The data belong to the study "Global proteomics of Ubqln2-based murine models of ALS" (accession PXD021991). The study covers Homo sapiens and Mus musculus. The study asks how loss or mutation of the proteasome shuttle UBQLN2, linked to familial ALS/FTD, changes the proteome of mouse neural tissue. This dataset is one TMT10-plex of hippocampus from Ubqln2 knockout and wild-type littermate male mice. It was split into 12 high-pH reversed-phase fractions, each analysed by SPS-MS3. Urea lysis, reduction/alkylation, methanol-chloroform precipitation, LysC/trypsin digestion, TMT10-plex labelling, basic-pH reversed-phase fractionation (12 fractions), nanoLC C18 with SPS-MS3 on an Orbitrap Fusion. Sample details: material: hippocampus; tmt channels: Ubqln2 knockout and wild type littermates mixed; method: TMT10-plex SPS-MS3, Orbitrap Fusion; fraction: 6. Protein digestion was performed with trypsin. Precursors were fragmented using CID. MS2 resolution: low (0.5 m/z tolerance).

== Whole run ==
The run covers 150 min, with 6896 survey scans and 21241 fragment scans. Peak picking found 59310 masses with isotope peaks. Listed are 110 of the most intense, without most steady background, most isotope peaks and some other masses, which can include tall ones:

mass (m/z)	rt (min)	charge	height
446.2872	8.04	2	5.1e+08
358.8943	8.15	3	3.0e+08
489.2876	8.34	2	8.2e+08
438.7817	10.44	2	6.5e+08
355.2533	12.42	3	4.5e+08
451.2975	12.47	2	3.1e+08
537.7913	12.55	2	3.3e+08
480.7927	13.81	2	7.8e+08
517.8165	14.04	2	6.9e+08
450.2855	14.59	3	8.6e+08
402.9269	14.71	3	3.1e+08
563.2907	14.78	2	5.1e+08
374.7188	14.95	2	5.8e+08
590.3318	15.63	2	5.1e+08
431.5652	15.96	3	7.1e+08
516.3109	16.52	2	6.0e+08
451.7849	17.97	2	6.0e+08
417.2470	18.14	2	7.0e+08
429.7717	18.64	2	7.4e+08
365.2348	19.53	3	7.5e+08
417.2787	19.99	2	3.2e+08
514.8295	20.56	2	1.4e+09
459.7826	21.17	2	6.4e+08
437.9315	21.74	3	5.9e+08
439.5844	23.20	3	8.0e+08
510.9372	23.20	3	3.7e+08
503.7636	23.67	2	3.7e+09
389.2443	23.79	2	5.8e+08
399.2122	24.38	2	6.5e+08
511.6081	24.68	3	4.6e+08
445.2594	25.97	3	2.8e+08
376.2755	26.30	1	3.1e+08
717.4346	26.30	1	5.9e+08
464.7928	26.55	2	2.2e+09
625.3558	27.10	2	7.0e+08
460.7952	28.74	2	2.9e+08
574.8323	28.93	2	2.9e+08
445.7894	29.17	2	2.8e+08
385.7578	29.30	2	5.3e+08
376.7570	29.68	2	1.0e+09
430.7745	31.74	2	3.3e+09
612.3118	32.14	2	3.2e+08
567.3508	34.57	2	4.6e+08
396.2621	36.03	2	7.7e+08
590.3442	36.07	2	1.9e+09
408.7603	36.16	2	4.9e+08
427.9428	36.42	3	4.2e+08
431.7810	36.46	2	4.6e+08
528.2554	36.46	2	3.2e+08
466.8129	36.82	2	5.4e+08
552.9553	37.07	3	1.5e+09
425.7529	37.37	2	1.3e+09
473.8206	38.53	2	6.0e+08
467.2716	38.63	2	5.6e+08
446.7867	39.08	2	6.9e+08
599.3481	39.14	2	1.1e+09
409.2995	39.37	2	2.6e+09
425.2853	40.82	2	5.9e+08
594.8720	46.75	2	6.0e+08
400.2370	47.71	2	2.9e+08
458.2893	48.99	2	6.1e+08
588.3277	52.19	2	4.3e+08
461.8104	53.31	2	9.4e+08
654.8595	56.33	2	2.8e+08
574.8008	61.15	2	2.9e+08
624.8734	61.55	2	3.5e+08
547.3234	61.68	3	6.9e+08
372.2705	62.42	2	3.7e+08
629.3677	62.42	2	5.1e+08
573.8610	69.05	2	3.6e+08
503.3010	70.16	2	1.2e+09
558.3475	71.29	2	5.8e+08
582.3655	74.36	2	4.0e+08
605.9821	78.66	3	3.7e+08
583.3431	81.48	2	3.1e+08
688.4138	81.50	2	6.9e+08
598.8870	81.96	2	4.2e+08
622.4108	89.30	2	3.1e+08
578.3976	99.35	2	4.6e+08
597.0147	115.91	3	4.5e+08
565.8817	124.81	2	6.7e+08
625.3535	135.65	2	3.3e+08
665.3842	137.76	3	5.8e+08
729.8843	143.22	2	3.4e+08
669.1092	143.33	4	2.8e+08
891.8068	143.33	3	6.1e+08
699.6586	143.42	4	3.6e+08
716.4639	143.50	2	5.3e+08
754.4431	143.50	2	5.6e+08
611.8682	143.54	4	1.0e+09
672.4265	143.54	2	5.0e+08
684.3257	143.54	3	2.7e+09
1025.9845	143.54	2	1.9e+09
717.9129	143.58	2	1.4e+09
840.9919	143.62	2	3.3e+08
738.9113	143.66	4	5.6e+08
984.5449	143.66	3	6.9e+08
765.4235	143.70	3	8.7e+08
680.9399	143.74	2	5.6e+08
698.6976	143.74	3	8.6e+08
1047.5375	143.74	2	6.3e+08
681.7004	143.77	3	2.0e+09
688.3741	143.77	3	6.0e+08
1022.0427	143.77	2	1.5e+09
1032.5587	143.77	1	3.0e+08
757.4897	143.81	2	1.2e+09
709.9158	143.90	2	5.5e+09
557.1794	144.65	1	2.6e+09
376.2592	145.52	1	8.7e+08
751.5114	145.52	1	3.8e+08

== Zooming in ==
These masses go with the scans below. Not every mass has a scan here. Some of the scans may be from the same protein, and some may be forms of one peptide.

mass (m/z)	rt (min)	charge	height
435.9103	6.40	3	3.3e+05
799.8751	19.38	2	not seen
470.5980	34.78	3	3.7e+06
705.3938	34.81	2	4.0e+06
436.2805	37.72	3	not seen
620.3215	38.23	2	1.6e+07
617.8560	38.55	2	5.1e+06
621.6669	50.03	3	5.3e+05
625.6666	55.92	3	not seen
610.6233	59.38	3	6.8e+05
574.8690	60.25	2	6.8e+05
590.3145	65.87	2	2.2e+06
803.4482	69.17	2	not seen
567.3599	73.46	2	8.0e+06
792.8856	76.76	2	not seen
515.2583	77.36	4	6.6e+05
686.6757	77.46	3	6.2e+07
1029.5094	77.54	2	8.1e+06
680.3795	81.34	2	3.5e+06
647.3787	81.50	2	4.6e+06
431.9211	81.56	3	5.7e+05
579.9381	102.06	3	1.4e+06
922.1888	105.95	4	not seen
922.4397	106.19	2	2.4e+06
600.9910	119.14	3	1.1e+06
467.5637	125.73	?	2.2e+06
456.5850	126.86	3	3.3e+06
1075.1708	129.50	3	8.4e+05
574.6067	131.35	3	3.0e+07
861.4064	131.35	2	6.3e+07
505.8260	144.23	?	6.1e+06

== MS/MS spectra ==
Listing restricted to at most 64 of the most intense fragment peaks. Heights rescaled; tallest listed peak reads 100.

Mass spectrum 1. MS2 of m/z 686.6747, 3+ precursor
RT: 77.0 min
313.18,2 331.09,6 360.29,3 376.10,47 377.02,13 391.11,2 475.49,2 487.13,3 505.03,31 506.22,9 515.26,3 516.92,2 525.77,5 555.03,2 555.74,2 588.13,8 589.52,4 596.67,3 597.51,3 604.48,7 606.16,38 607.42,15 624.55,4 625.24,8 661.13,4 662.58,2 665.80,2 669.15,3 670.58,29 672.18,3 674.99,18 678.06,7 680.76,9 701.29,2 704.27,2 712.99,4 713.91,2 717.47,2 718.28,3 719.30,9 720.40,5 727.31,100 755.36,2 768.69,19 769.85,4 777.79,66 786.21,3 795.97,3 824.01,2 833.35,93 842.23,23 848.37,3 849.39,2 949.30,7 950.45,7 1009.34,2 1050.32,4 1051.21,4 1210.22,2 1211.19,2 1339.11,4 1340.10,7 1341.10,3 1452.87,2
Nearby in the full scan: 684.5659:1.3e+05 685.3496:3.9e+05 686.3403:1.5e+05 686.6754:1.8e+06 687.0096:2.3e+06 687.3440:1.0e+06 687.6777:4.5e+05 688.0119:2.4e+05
Candidate: (tmt)-TPEDGGYTC(cam)EITEK(tmt) [almost certain]
Protein: Microtubule-associated protein 1B (Map1b, P14873)
Assigned peaks: 331.09: b(1)+, 360.29: y(4)++, 376.10: y(1)+, 377.02: y(1)+ iso1, 487.13: y(2)-H2O+, 505.03: y(2)+ or y(6)++, 525.77: b(8)++, 588.13: y(3)-H2O+, 596.67: b(9)-H2O++, 606.16: y(3)+, 661.13: b(10)-H2O++, 670.58: b(10)++, 672.18: b(4)+, 680.76: parent-H2O+++, 719.30: y(4)+, 720.40: y(4)+ iso1, 727.31: b(11)++, 768.69: b(12)-H2O++ or b(12)-NH3++, 777.79: b(12)++, 786.21: b(6)+, 833.35: b(13)-H2O++ or b(13)-NH3++, 842.23: b(13)++, 848.37: y(5)+, 849.39: y(5)+ iso1, 949.30: b(7)+, 1050.32: b(8)+

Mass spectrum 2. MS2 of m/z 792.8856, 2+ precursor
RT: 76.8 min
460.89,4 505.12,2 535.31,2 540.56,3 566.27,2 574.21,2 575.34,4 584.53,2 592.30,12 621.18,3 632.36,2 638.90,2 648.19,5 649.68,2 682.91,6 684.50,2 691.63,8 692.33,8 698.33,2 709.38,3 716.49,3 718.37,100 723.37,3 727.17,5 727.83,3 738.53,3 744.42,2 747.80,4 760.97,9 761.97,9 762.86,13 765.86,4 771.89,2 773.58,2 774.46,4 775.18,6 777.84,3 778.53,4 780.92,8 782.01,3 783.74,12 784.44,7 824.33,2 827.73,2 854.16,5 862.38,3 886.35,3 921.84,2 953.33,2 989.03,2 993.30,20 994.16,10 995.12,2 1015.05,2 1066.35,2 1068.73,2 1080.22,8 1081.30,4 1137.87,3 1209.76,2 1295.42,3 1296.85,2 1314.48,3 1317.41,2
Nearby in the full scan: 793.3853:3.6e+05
Candidate: (tmt)-TSDVETMSSQSAL [almost certain]
Protein: Microtubule-associated protein 1B (Map1b, P14873)
Assigned peaks: 574.21: y(6)-H2O+, 592.30: y(6)+, 760.97: b(5)+, 783.74: parent-H2O++, 824.33: y(8)+, 862.38: b(6)+, 953.33: y(9)+, 993.30: b(7)+, 994.16: b(7)+ iso1, 1080.22: b(8)+, 1081.30: b(8)+ iso1, 1295.42: b(10)+

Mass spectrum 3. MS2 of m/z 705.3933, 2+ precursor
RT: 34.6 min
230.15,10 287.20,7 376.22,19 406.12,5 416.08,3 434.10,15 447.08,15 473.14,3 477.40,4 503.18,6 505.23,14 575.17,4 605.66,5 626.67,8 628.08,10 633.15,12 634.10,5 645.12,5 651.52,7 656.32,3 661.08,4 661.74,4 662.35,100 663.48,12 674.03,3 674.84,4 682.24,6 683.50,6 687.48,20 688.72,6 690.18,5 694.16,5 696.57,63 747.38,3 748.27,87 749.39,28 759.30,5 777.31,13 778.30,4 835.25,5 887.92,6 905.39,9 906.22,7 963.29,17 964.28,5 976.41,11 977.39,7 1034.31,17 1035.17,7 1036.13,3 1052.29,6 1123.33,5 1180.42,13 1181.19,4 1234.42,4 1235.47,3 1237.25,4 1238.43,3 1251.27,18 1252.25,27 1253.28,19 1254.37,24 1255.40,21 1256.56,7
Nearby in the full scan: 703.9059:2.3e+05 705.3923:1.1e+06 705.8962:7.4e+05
Candidate: (tmt)-GFAQDSQAK(tmt) [almost certain]
Protein: C2 calcium-dependent domain-containing protein 4C (C2cd4c, Q5HZI2)
Assigned peaks: 287.20: b(1)+, 376.22: y(1)+, 406.12: a(2)+, 416.08: b(2)-H2O+, 434.10: b(2)+, 447.08: y(2)+, 505.23: b(3)+, 575.17: y(3)+, 633.15: b(4)+, 634.10: b(4)+ iso1, 662.35: y(4)+, 663.48: y(4)+ iso1, 696.57: parent-H2O++, 748.27: b(5)+, 749.39: b(5)+ iso1, 759.30: y(5)-H2O+, 777.31: y(5)+, 778.30: y(5)+ iso1, 835.25: b(6)+, 905.39: y(6)+, 906.22: y(6)+ iso1, 963.29: b(7)+, 964.28: b(7)+ iso1, 976.41: y(7)+, 977.39: y(7)+ iso1, 1034.31: b(8)+, 1035.17: b(8)+ iso1

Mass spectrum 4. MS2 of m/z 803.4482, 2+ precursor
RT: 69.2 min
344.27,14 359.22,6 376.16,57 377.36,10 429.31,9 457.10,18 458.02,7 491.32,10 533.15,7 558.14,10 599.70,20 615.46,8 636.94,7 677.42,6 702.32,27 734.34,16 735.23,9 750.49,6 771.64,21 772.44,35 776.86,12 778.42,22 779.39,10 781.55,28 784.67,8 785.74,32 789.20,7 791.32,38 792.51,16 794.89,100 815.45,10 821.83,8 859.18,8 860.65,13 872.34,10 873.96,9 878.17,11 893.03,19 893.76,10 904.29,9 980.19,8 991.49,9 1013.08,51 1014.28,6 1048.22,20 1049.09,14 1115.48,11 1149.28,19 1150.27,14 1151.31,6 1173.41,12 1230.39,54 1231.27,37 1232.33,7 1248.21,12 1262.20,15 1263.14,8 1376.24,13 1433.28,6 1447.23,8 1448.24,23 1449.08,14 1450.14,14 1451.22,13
Candidate: (tmt)-NLTGSLGGGEDK(tmt) [almost certain]
Protein: Complexin-3 (Cplx3, Q8R1B5)
Assigned peaks: 344.27: b(1)+, 359.22: y(1)-NH3+, 376.16: y(1)+, 377.36: y(1)+ iso1, 429.31: a(2)+, 457.10: b(2)+, 458.02: b(2)+ iso1, 491.32: y(2)+, 558.14: b(3)+, 615.46: b(4)+, 677.42: y(4)+, 702.32: b(5)+, 734.34: y(5)+, 735.23: y(5)+ iso1, 791.32: y(6)+, 792.51: y(6)+ iso1, 815.45: b(6)+, 872.34: b(7)+, 904.29: y(7)+, 991.49: y(8)+, 1048.22: y(9)+, 1049.09: y(9)+ iso1, 1115.48: b(10)+, 1149.28: y(10)+, 1150.27: y(10)+ iso1, 1230.39: b(11)+, 1231.27: b(11)+ iso1

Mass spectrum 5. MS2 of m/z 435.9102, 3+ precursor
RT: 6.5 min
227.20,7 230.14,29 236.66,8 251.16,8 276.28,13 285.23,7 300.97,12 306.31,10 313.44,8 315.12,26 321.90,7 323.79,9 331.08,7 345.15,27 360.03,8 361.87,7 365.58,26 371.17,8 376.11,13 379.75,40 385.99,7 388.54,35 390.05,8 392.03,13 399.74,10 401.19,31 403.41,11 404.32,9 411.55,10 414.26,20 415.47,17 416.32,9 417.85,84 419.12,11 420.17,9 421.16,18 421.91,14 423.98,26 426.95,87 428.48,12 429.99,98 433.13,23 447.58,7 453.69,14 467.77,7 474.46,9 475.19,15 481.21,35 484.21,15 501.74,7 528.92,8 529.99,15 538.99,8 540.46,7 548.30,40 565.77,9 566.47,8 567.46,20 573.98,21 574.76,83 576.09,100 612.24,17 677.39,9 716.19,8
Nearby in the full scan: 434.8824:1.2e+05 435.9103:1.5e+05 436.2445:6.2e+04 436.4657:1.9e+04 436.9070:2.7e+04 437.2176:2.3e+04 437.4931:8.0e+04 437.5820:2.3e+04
Candidate: (tmt)-DRQEDGK(tmt) [almost certain]
Protein: Huntingtin-associated protein 1 (Hap1, O35668)
Assigned peaks: 251.16: b(2)++, 345.15: b(1)+, 376.11: y(1)+, 379.75: b(4)++, 403.41: y(5)++, 429.99: parent-H2O+++, 433.13: y(2)+, 481.21: y(6)++, 484.21: b(2)-NH3+, 548.30: y(3)+, 677.39: y(4)+

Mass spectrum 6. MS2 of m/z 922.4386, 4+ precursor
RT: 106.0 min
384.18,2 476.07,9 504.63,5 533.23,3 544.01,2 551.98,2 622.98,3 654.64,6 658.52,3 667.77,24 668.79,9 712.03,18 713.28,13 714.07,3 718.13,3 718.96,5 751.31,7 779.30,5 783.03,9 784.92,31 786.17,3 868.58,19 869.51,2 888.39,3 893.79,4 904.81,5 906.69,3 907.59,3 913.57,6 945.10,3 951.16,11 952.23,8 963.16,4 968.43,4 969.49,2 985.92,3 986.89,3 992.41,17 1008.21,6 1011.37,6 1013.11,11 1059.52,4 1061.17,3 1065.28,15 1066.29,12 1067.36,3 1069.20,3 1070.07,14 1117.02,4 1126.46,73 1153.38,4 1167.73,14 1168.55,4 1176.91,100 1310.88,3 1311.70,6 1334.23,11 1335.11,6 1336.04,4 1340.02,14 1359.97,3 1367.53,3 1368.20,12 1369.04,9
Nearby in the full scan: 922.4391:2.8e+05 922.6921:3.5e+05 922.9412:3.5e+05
Candidate: (tmt)-LQLGTSQEGQGQTGSHGELLTPTAGGPAAGC(cam)C(cam)C(cam)R as its M+1 isotope [highly likely]
Protein: Calcium/calmodulin-dependent protein kinase type 1 (Camk1, Q91YS8)
Assigned peaks: 476.07: y(8)++, 504.63: y(9)++, 667.77: y(13)++, 712.03: y(5)+, 718.13: y(14)++, 783.03: y(6)+, 951.16: y(8)+, 952.23: y(8)+ iso1, 1008.21: y(9)+, 1013.11: b(18)++, 1065.28: y(10)+, 1066.29: y(10)+ iso1, 1126.46: b(20)++ or b(9)-NH3+, 1167.73: b(21)-H2O++ or b(21)-NH3++, 1176.91: b(21)++, 1334.23: y(13)+, 1335.11: y(13)+ iso1, 1340.02: b(25)++, 1368.20: b(26)++

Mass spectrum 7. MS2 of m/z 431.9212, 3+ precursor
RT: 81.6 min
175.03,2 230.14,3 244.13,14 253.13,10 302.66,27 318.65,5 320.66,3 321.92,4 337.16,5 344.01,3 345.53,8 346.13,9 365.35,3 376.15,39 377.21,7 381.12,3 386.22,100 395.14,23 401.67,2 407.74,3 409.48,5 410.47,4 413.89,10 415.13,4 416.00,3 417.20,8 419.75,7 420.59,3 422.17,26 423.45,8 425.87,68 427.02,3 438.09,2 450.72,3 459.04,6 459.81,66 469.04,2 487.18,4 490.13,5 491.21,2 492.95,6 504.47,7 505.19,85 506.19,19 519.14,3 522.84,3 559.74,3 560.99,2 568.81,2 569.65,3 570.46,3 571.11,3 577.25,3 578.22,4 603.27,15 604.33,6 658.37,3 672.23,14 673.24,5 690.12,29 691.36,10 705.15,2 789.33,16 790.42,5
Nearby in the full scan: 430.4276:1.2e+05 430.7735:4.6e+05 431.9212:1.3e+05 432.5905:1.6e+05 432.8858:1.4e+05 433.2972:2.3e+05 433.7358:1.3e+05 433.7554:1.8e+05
Candidate: (tmt)-EMLSVEK(tmt) [highly likely]
Protein: Structural maintenance of chromosomes protein 1A (Smc1a, Q9CU62)
Assigned peaks: 253.13: y(2)++, 302.66: y(3)++, 345.53: b(4)++, 376.15: y(1)+, 377.21: y(1)+ iso1, 386.22: b(5)-H2O++, 395.14: b(5)++, 425.87: parent-H2O+++, 459.81: b(6)++, 487.18: y(2)-H2O+, 490.13: b(2)+, 505.19: y(2)+, 506.19: y(2)+ iso1, 603.27: b(3)+, 672.23: b(4)-H2O+, 673.24: b(4)-H2O+ iso1, 789.33: b(5)+, 790.42: b(5)+ iso1

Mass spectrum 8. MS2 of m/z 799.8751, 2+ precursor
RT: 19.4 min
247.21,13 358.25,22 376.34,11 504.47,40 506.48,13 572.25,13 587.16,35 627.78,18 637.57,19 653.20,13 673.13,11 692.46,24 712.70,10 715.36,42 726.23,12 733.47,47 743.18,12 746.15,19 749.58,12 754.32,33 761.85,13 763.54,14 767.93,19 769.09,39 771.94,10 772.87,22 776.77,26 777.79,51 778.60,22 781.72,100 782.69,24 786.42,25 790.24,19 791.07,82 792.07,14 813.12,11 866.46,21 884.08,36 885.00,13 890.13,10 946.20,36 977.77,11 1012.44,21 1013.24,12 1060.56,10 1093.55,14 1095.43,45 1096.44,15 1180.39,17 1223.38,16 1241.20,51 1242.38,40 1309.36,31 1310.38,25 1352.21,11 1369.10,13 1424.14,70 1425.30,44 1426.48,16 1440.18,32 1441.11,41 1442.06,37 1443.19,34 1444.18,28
Candidate: (tmt)-QTQQAC(cam)FSEDR [almost certain]
Protein: Ankyrin repeat and LEM domain-containing protein 2 (Ankle2, Q6P1H6)
Assigned peaks: 506.48: y(8)++, 587.16: b(3)+, 653.20: y(5)+, 715.36: b(4)+, 786.42: b(5)+, 791.07: parent-H2O++, 813.12: y(6)+, 884.08: y(7)+, 885.00: y(7)+ iso1, 946.20: b(6)+, 1012.44: y(8)+, 1013.24: y(8)+ iso1, 1093.55: b(7)+, 1180.39: b(8)+, 1223.38: y(10)-H2O+, 1241.20: y(10)+, 1242.38: y(10)+ iso1, 1309.36: b(9)+, 1310.38: b(9)+ iso1

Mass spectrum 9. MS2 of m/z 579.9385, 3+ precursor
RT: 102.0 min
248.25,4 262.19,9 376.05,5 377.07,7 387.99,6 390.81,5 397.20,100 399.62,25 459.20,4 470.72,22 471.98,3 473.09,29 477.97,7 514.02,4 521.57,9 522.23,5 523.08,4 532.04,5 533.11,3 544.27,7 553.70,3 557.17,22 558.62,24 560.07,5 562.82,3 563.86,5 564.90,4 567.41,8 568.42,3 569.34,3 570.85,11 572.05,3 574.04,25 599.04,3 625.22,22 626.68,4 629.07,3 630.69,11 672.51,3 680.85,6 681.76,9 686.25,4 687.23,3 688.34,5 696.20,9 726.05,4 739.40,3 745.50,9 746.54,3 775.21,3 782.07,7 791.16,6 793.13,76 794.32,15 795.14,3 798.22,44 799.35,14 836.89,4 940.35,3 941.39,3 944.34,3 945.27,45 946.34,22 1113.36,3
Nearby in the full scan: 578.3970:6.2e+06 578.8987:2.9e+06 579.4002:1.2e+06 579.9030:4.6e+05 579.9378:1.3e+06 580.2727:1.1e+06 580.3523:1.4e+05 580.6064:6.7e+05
Candidate: (tmt)-YEEM(ox)FPAFTDSR [almost certain]
Protein: Beta-soluble NSF attachment protein (Napb, P28663)
Assigned peaks: 377.07: y(3)+, 397.20: y(7)++, 399.62: b(4)++, 470.72: y(8)++, 473.09: b(5)++, 521.57: b(6)++, 522.23: b(2)+, 544.27: y(9)++, 557.17: b(7)++, 574.04: parent-H2O+++, 625.22: y(5)+, 630.69: b(8)++, 681.76: b(9)++, 696.20: y(6)+, 793.13: y(7)+, 794.32: y(7)+ iso1, 798.22: b(4)+, 799.35: b(4)+ iso1, 940.35: y(8)+, 945.27: b(5)+, 946.34: b(5)+ iso1, 1113.36: b(7)+

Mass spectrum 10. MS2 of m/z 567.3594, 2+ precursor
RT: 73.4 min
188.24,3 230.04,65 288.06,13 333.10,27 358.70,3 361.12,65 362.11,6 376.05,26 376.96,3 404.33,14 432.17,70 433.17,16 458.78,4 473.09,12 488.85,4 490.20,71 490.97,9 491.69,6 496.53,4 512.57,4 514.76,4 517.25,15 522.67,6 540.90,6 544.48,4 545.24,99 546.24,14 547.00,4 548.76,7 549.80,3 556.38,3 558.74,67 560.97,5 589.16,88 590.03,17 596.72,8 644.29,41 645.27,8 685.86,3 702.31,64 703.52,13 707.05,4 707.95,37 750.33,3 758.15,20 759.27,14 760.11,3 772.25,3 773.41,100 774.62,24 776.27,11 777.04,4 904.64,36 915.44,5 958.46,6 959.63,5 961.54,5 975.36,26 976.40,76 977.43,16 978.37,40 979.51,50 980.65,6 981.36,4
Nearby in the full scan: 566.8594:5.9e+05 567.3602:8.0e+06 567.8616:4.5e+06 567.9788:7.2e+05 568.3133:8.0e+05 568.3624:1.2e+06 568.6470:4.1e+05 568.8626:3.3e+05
Candidate: none found

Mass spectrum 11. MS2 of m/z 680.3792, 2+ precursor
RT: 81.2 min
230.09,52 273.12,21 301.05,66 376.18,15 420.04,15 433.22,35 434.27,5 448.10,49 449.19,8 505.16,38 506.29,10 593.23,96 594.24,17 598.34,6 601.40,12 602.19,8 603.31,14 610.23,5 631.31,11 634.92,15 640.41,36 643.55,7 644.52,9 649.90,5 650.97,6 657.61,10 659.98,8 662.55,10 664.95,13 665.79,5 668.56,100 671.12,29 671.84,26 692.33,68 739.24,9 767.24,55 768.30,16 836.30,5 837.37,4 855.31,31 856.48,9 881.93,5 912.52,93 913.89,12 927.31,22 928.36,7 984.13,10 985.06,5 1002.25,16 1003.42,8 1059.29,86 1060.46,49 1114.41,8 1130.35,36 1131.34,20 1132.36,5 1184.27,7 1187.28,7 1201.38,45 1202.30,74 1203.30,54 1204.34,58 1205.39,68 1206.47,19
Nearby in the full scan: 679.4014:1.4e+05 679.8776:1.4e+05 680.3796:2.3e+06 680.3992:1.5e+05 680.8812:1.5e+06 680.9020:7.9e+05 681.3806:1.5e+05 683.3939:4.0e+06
Candidate: (tmt)-AFGYVC(cam)GK(tmt) [almost certain]
Protein: Disabled homolog 1 (Dab1, P97318)
Assigned peaks: 273.12: a(1)+, 301.05: b(1)+, 376.18: y(1)+, 420.04: a(2)+, 433.22: y(2)+, 434.27: y(2)+ iso1, 448.10: b(2)+, 449.19: b(2)+ iso1, 505.16: b(3)+, 506.29: b(3)+ iso1, 593.23: y(3)+, 594.24: y(3)+ iso1, 671.12: parent-H2O++, 692.33: y(4)+, 767.24: b(5)+, 768.30: b(5)+ iso1, 855.31: y(5)+, 856.48: y(5)+ iso1, 912.52: y(6)+, 927.31: b(6)+, 928.36: b(6)+ iso1, 1059.29: y(7)+, 1060.46: y(7)+ iso1

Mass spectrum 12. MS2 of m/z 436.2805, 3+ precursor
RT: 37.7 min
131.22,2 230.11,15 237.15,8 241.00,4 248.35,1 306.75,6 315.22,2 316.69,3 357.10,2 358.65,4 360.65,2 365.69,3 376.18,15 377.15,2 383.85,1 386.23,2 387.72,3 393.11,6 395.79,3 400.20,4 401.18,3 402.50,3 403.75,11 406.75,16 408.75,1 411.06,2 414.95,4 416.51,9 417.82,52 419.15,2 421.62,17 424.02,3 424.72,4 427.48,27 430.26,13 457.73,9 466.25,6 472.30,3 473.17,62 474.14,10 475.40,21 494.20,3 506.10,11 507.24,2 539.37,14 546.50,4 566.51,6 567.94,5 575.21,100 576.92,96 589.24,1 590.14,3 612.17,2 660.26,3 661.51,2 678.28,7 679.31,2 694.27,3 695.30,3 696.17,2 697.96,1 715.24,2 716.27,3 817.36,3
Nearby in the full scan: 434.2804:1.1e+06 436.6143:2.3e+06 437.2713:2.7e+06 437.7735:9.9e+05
Candidate: unidentified

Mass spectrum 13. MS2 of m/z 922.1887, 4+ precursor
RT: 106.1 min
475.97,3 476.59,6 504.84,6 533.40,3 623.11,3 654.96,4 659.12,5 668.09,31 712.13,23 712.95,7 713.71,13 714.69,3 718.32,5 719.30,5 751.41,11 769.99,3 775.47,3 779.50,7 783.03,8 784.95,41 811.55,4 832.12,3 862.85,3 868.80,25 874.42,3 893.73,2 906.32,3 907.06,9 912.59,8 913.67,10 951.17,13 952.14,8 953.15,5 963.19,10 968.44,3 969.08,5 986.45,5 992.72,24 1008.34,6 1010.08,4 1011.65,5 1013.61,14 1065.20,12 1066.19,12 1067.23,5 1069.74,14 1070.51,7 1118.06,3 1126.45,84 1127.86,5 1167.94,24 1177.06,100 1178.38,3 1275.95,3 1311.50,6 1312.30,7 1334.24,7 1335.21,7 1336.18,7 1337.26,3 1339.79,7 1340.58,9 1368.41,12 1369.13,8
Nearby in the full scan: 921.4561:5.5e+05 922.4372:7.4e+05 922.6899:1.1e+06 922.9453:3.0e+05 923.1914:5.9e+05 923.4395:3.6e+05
Candidate: (tmt)-LQLGTSQEGQGQTGSHGELLTPTAGGPAAGC(cam)C(cam)C(cam)R [highly likely]
Protein: Calcium/calmodulin-dependent protein kinase type 1 (Camk1, Q91YS8)
Assigned peaks: 654.96: y(4)+, 668.09: y(13)++, 712.13: y(5)+, 712.95: y(5)+ iso1, 783.03: y(6)+, 951.17: y(8)+, 952.14: y(8)+ iso1, 992.72: y(19)++, 1008.34: y(9)+, 1065.20: y(10)+, 1069.74: b(19)++, 1126.45: b(20)++ or b(9)-NH3+, 1167.94: b(21)-NH3++ or b(21)-H2O++, 1177.06: b(21)++, 1334.24: y(13)+, 1335.21: y(13)+ iso1, 1368.41: b(26)++

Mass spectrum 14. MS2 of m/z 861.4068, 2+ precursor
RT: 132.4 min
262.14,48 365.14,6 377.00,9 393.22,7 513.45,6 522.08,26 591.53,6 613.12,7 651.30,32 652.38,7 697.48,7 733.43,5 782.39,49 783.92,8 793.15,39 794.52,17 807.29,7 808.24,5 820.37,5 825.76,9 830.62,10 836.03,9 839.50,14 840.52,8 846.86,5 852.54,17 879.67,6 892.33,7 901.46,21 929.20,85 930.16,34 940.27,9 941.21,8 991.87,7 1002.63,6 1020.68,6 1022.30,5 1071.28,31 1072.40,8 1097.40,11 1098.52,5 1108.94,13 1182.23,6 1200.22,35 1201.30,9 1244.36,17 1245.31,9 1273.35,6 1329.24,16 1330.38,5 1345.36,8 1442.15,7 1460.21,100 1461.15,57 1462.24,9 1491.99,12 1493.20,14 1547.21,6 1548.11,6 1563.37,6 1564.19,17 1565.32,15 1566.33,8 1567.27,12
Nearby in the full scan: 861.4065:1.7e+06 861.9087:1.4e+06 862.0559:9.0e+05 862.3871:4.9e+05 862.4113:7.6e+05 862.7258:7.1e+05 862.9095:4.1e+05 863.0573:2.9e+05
Compared with scan 9, this peptide measures about 15.99 Da lighter. Recurring here: that scan's b(2)+, y(3)+, y(7)+ and y(8)+. Shifted by that mass: that scan's b(4)+ to 782.39, b(5)+ to 929.20, b(7)+ to 1097.40.
Candidate: (tmt)-YEEMFPAFTDSR [almost certain]
Protein: Beta-soluble NSF attachment protein (Napb, P28663)
Assigned peaks: 262.14: y(2)+, 365.14: a(1)+, 377.00: y(3)+, 393.22: b(1)+, 522.08: b(2)+, 591.53: y(10)-H2O++, 651.30: b(3)+, 652.38: b(3)+ iso1, 782.39: b(4)+, 793.15: y(7)+, 852.54: parent-H2O++, 929.20: b(5)+, 930.16: b(5)+ iso1, 940.27: y(8)+, 1071.28: y(9)+, 1072.40: y(9)+ iso1, 1097.40: b(7)+, 1098.52: b(7)+ iso1, 1182.23: y(10)-H2O+, 1200.22: y(10)+, 1201.30: y(10)+ iso1, 1244.36: b(8)+, 1245.31: b(8)+ iso1, 1329.24: y(11)+, 1330.38: y(11)+ iso1, 1345.36: b(9)+, 1460.21: b(10)+, 1461.15: b(10)+ iso1

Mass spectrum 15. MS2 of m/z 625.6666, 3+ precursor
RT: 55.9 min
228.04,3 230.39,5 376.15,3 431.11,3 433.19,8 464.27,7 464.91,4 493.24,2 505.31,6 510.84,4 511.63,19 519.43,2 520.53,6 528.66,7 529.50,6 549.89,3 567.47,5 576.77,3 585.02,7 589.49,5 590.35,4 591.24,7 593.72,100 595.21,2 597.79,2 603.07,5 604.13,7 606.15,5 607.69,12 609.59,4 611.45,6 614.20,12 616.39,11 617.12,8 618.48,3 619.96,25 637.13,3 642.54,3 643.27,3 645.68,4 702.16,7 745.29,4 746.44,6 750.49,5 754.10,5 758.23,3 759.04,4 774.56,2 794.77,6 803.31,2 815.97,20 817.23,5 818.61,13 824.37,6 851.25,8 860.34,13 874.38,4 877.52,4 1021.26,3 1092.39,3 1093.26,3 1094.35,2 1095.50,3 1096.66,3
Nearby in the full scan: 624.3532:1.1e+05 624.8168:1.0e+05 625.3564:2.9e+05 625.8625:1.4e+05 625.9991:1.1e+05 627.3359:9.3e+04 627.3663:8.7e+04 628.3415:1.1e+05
Candidate: no reliable match

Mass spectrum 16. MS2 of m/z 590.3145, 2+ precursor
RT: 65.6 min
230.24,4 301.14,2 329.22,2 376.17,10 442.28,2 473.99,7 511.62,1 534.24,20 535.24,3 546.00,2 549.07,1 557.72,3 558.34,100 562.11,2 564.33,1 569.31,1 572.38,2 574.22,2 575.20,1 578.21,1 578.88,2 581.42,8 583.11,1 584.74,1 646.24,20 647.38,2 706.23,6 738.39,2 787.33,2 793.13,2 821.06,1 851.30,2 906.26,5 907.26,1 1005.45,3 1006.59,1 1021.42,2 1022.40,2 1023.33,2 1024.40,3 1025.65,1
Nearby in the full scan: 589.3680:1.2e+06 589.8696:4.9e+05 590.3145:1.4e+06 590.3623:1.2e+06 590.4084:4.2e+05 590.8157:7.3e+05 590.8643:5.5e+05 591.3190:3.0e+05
Candidate: (tmt)-EDGDFLVR [almost certain]
Protein: SHC-transforming protein 3 (Shc3, Q61120)
Assigned peaks: 473.99: b(2)+, 534.24: y(4)+, 535.24: y(4)+ iso1, 646.24: b(4)+, 647.38: b(4)+ iso1, 706.23: y(6)+, 793.13: b(5)+, 906.26: b(6)+, 907.26: b(6)+ iso1, 1005.45: b(7)+, 1006.59: b(7)+ iso1

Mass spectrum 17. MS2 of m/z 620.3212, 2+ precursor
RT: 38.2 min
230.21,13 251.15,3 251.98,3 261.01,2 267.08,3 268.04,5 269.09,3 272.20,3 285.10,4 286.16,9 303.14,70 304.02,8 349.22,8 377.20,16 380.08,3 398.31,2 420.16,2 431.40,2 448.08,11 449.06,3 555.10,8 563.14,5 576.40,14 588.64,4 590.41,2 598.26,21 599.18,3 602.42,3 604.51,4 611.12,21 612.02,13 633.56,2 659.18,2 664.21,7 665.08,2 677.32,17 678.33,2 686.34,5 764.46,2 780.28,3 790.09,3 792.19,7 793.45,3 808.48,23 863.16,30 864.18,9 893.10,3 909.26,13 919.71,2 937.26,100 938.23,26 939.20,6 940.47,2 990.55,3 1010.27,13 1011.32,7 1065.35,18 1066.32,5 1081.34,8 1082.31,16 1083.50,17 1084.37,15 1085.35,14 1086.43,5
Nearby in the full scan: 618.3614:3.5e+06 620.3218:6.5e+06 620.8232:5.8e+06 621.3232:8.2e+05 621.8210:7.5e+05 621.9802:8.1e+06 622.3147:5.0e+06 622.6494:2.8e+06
Candidate: (tmt)-FAQTMEQR [almost certain]
Protein: RIKEN cDNA D430041D05 gene (D430041D05Rik, A0A2R8VKG2)
Assigned peaks: 285.10: y(2)-H2O+, 286.16: y(2)-NH3+, 303.14: y(2)+, 349.22: a(1)+, 377.20: b(1)+, 420.16: a(2)+, 448.08: b(2)+, 449.06: b(2)+ iso1, 563.14: y(4)+, 576.40: b(3)+, 611.12: parent-H2O++, 659.18: b(4)-H2O+, 664.21: y(5)+, 665.08: y(5)+ iso1, 677.32: b(4)+, 678.33: b(4)+ iso1, 792.19: y(6)+, 808.48: b(5)+, 863.16: y(7)+, 864.18: y(7)+ iso1, 937.26: b(6)+, 938.23: b(6)+ iso1, 1065.35: b(7)+, 1066.32: b(7)+ iso1

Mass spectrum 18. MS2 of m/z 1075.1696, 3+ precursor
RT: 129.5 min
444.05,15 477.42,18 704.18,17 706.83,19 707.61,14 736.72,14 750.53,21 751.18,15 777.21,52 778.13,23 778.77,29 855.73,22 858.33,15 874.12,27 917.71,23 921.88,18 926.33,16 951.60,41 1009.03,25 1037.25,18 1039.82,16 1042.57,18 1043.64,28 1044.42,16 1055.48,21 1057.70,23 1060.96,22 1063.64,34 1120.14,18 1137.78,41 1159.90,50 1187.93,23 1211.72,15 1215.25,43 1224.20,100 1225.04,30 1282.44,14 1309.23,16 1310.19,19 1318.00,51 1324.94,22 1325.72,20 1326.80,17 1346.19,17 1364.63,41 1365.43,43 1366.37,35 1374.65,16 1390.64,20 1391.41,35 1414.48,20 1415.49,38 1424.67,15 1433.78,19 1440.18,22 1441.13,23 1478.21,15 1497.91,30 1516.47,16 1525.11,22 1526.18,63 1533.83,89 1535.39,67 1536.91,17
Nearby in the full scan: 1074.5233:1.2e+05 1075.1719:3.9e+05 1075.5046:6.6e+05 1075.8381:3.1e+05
Candidate: (tmt)-DVMSDETNNEETESPSQEFVNITK(tmt) and a sodium ion in place of a proton (+21.982 Da), position not fixed by the fragments [less likely]
Protein: Microtubule-associated protein 1B (Map1b, P14873), if the peptide is right
Assigned peaks: 444.05: b(2)+, 477.42: y(2)+, 704.18: y(4)+, 777.21: b(5)+, 778.13: b(5)+ iso1, 1009.03: b(16)++, 1137.78: b(18)++, 1159.90: y(18)++, 1224.20: y(19)++, 1318.00: b(21)++, 1324.94: y(21)++, 1364.63: b(10)+, 1390.64: y(22)++, 1391.41: y(10)+, 1415.49: b(23)-H2O++, 1424.67: b(23)++, 1440.18: y(23)++

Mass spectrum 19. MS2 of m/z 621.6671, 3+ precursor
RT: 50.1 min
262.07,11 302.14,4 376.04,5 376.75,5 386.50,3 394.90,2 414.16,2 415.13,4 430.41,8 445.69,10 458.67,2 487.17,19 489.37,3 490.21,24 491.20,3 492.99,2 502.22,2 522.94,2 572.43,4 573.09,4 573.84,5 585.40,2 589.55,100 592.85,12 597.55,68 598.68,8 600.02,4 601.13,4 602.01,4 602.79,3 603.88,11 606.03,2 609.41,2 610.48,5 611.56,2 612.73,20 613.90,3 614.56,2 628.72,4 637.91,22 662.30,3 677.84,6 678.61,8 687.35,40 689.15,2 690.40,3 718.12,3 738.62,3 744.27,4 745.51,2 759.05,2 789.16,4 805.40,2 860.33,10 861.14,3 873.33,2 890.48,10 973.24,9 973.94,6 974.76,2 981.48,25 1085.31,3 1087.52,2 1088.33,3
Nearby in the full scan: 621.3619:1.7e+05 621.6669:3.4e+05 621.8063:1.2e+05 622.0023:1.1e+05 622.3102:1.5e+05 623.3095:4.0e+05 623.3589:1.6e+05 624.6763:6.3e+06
Candidate: (tmt)-GQESSAALN(deam)GEVNK(tmt) [highly likely]
Protein: RIKEN cDNA D430041D05 gene (D430041D05Rik, A0A2R8VKG2)
Assigned peaks: 376.04: y(1)+, 415.13: b(2)+, 430.41: b(7)++, 445.69: y(6)++, 487.17: b(8)++, 490.21: y(2)+, 491.20: y(2)+ iso1, 502.22: y(7)++, 589.55: y(3)+, 637.91: b(11)++, 687.35: b(12)++, 744.27: b(13)++, 860.33: b(7)+, 861.14: b(7)+ iso1, 873.33: y(6)-NH3+, 890.48: y(6)+, 973.24: b(8)+, 1088.33: b(9)+

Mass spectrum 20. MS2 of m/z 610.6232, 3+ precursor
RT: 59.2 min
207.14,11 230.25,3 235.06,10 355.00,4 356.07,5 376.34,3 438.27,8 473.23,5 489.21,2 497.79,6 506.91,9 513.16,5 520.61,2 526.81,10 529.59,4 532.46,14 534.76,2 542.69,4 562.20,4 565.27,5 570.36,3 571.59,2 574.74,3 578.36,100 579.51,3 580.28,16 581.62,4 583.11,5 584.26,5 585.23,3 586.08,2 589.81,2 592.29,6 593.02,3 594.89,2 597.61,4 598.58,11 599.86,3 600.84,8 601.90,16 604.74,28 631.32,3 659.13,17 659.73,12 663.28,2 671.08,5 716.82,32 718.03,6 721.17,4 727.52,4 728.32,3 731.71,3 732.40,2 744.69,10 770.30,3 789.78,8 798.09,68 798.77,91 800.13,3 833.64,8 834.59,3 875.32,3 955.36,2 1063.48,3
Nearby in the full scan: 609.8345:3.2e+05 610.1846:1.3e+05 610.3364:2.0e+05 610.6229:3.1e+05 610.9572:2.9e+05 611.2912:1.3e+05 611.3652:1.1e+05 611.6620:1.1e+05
Candidate: YAYDSAFHPDTGEK(tmt) [almost certain]
Protein: Sideroflexin-1 (Sfxn1, Q99JR1)
Assigned peaks: 207.14: a(2)+, 235.06: b(2)+, 376.34: y(1)+, 506.91: y(7)++, 513.16: b(4)+, 526.81: b(9)++, 562.20: y(3)+, 580.28: y(8)++, 584.26: b(10)++, 604.74: parent-H2O+++, 659.13: y(10)++, 716.82: y(11)++, 789.78: y(12)-H2O++ or y(12)-NH3++, 798.77: y(12)++, 955.36: b(8)+

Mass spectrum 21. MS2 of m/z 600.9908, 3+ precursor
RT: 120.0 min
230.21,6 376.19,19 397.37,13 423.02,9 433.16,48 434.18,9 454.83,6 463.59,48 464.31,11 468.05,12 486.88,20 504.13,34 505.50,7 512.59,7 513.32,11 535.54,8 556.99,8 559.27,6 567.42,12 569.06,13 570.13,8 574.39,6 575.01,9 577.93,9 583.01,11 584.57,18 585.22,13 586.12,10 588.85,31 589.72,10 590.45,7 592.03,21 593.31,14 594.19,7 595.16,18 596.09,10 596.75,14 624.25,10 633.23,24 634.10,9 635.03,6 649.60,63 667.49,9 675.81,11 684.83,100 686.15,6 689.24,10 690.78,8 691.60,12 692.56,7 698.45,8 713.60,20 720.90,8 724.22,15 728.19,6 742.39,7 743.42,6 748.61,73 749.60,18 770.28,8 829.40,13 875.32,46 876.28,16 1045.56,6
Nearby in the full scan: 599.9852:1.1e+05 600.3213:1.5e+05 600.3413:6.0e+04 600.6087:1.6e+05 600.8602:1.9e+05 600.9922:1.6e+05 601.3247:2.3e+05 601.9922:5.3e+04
Candidate: (tmt)-GYYDFPPVEAGK(tmt) [almost certain]
Protein: RIKEN cDNA D430041D05 gene (D430041D05Rik, A0A2R8VKG2)
Assigned peaks: 376.19: y(1)+, 433.16: y(2)+, 434.18: y(2)+ iso1, 454.83: y(7)-H2O++, 463.59: y(7)++, 486.88: b(6)++, 504.13: y(3)+, 585.22: a(3)+ or b(8)++, 633.23: y(4)+, 634.10: y(4)+ iso1, 649.60: b(9)++, 684.83: b(10)++, 728.19: b(4)+, 829.40: y(6)+, 875.32: b(5)+, 876.28: b(5)+ iso1

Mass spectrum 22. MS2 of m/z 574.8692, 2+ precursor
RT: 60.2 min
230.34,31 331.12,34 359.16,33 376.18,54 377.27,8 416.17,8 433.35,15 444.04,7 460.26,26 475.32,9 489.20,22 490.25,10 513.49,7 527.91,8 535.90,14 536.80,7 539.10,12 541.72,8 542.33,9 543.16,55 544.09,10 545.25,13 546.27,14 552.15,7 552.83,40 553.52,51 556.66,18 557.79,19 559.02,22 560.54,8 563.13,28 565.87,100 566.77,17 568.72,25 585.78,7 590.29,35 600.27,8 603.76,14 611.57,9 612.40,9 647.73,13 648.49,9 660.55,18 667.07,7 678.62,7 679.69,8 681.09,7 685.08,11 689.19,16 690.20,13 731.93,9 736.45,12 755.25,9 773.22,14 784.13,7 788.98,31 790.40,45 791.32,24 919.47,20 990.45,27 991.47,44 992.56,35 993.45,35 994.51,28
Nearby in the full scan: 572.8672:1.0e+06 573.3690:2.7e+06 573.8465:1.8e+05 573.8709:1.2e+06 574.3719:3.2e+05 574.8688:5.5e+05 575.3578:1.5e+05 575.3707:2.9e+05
Candidate: no confident match

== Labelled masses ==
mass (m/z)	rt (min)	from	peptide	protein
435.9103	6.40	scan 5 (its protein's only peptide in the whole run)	(tmt)-DRQEDGK(tmt)	Hap1 (rests on one peptide)
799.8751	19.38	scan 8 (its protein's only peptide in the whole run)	(tmt)-QTQQAC(cam)FSEDR	Ankle2 (rests on one peptide)
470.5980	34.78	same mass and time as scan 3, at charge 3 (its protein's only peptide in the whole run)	(tmt)-GFAQDSQAK(tmt)	C2cd4c (rests on one peptide)
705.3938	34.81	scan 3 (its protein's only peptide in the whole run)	(tmt)-GFAQDSQAK(tmt)	C2cd4c (rests on one peptide)
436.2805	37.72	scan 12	unassigned	-
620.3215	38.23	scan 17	(tmt)-FAQTMEQR	RIKEN cDNA D430041D05 gene (A0A2R8VKG2)
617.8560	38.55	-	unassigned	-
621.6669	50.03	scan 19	(tmt)-GQESSAALN(deam)GEVNK(tmt)	RIKEN cDNA D430041D05 gene (A0A2R8VKG2)
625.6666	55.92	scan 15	unassigned	-
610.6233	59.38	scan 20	YAYDSAFHPDTGEK(tmt)	Sfxn1
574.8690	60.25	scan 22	unassigned	-
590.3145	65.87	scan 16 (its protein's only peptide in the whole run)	(tmt)-EDGDFLVR	Shc3 (rests on one peptide)
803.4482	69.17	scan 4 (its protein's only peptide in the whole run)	(tmt)-NLTGSLGGGEDK(tmt)	Cplx3 (rests on one peptide)
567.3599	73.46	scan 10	unassigned	-
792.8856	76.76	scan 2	(tmt)-TSDVETMSSQSAL	Map1b
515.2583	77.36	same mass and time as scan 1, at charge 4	(tmt)-TPEDGGYTC(cam)EITEK(tmt)	Map1b
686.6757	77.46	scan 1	(tmt)-TPEDGGYTC(cam)EITEK(tmt)	Map1b
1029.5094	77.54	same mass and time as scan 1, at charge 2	(tmt)-TPEDGGYTC(cam)EITEK(tmt)	Map1b
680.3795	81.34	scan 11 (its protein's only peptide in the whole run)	(tmt)-AFGYVC(cam)GK(tmt)	Dab1 (rests on one peptide)
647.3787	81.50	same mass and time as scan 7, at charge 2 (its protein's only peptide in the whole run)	(tmt)-EMLSVEK(tmt)	Smc1a (rests on one peptide)
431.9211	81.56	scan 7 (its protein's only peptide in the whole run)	(tmt)-EMLSVEK(tmt)	Smc1a (rests on one peptide)
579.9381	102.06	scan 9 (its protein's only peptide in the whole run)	(tmt)-YEEM(ox)FPAFTDSR	Napb (rests on one peptide)
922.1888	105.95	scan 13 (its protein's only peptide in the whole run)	(tmt)-LQLGTSQEGQGQTGSHGELLTPTAGGPAAGC(cam)C(cam)C(cam)R	Camk1 (rests on one peptide)
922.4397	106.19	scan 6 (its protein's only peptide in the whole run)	(tmt)-LQLGTSQEGQGQTGSHGELLTPTAGGPAAGC(cam)C(cam)C(cam)R as its M+1 isotope	Camk1 (rests on one peptide)
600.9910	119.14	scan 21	(tmt)-GYYDFPPVEAGK(tmt)	RIKEN cDNA D430041D05 gene (A0A2R8VKG2)
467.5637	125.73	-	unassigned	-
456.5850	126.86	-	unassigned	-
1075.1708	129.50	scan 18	(tmt)-DVMSDETNNEETESPSQEFVNITK(tmt) and a sodium ion in place of a proton (+21.982 Da), position not fixed by the fragments (only a guess)	Map1b, if the peptide is right
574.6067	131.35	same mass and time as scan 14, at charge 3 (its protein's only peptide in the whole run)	(tmt)-YEEMFPAFTDSR	Napb (rests on one peptide)
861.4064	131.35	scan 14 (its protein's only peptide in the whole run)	(tmt)-YEEMFPAFTDSR	Napb (rests on one peptide)
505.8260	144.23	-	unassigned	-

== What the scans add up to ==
- Scans 1 and 2: 2 peptides of Microtubule-associated protein 1B (Map1b, P14873). These scans cover residues 1473-1485 and 1928-1941 of its 2464 residues. Scan 18 may belong here too.
- Scans 17, 19 and 21: 3 peptides of RIKEN cDNA D430041D05 gene (D430041D05Rik, A0A2R8VKG2). These scans cover residues 1210-1217, 1631-1644 and 1667-1678 of its 2099 residues.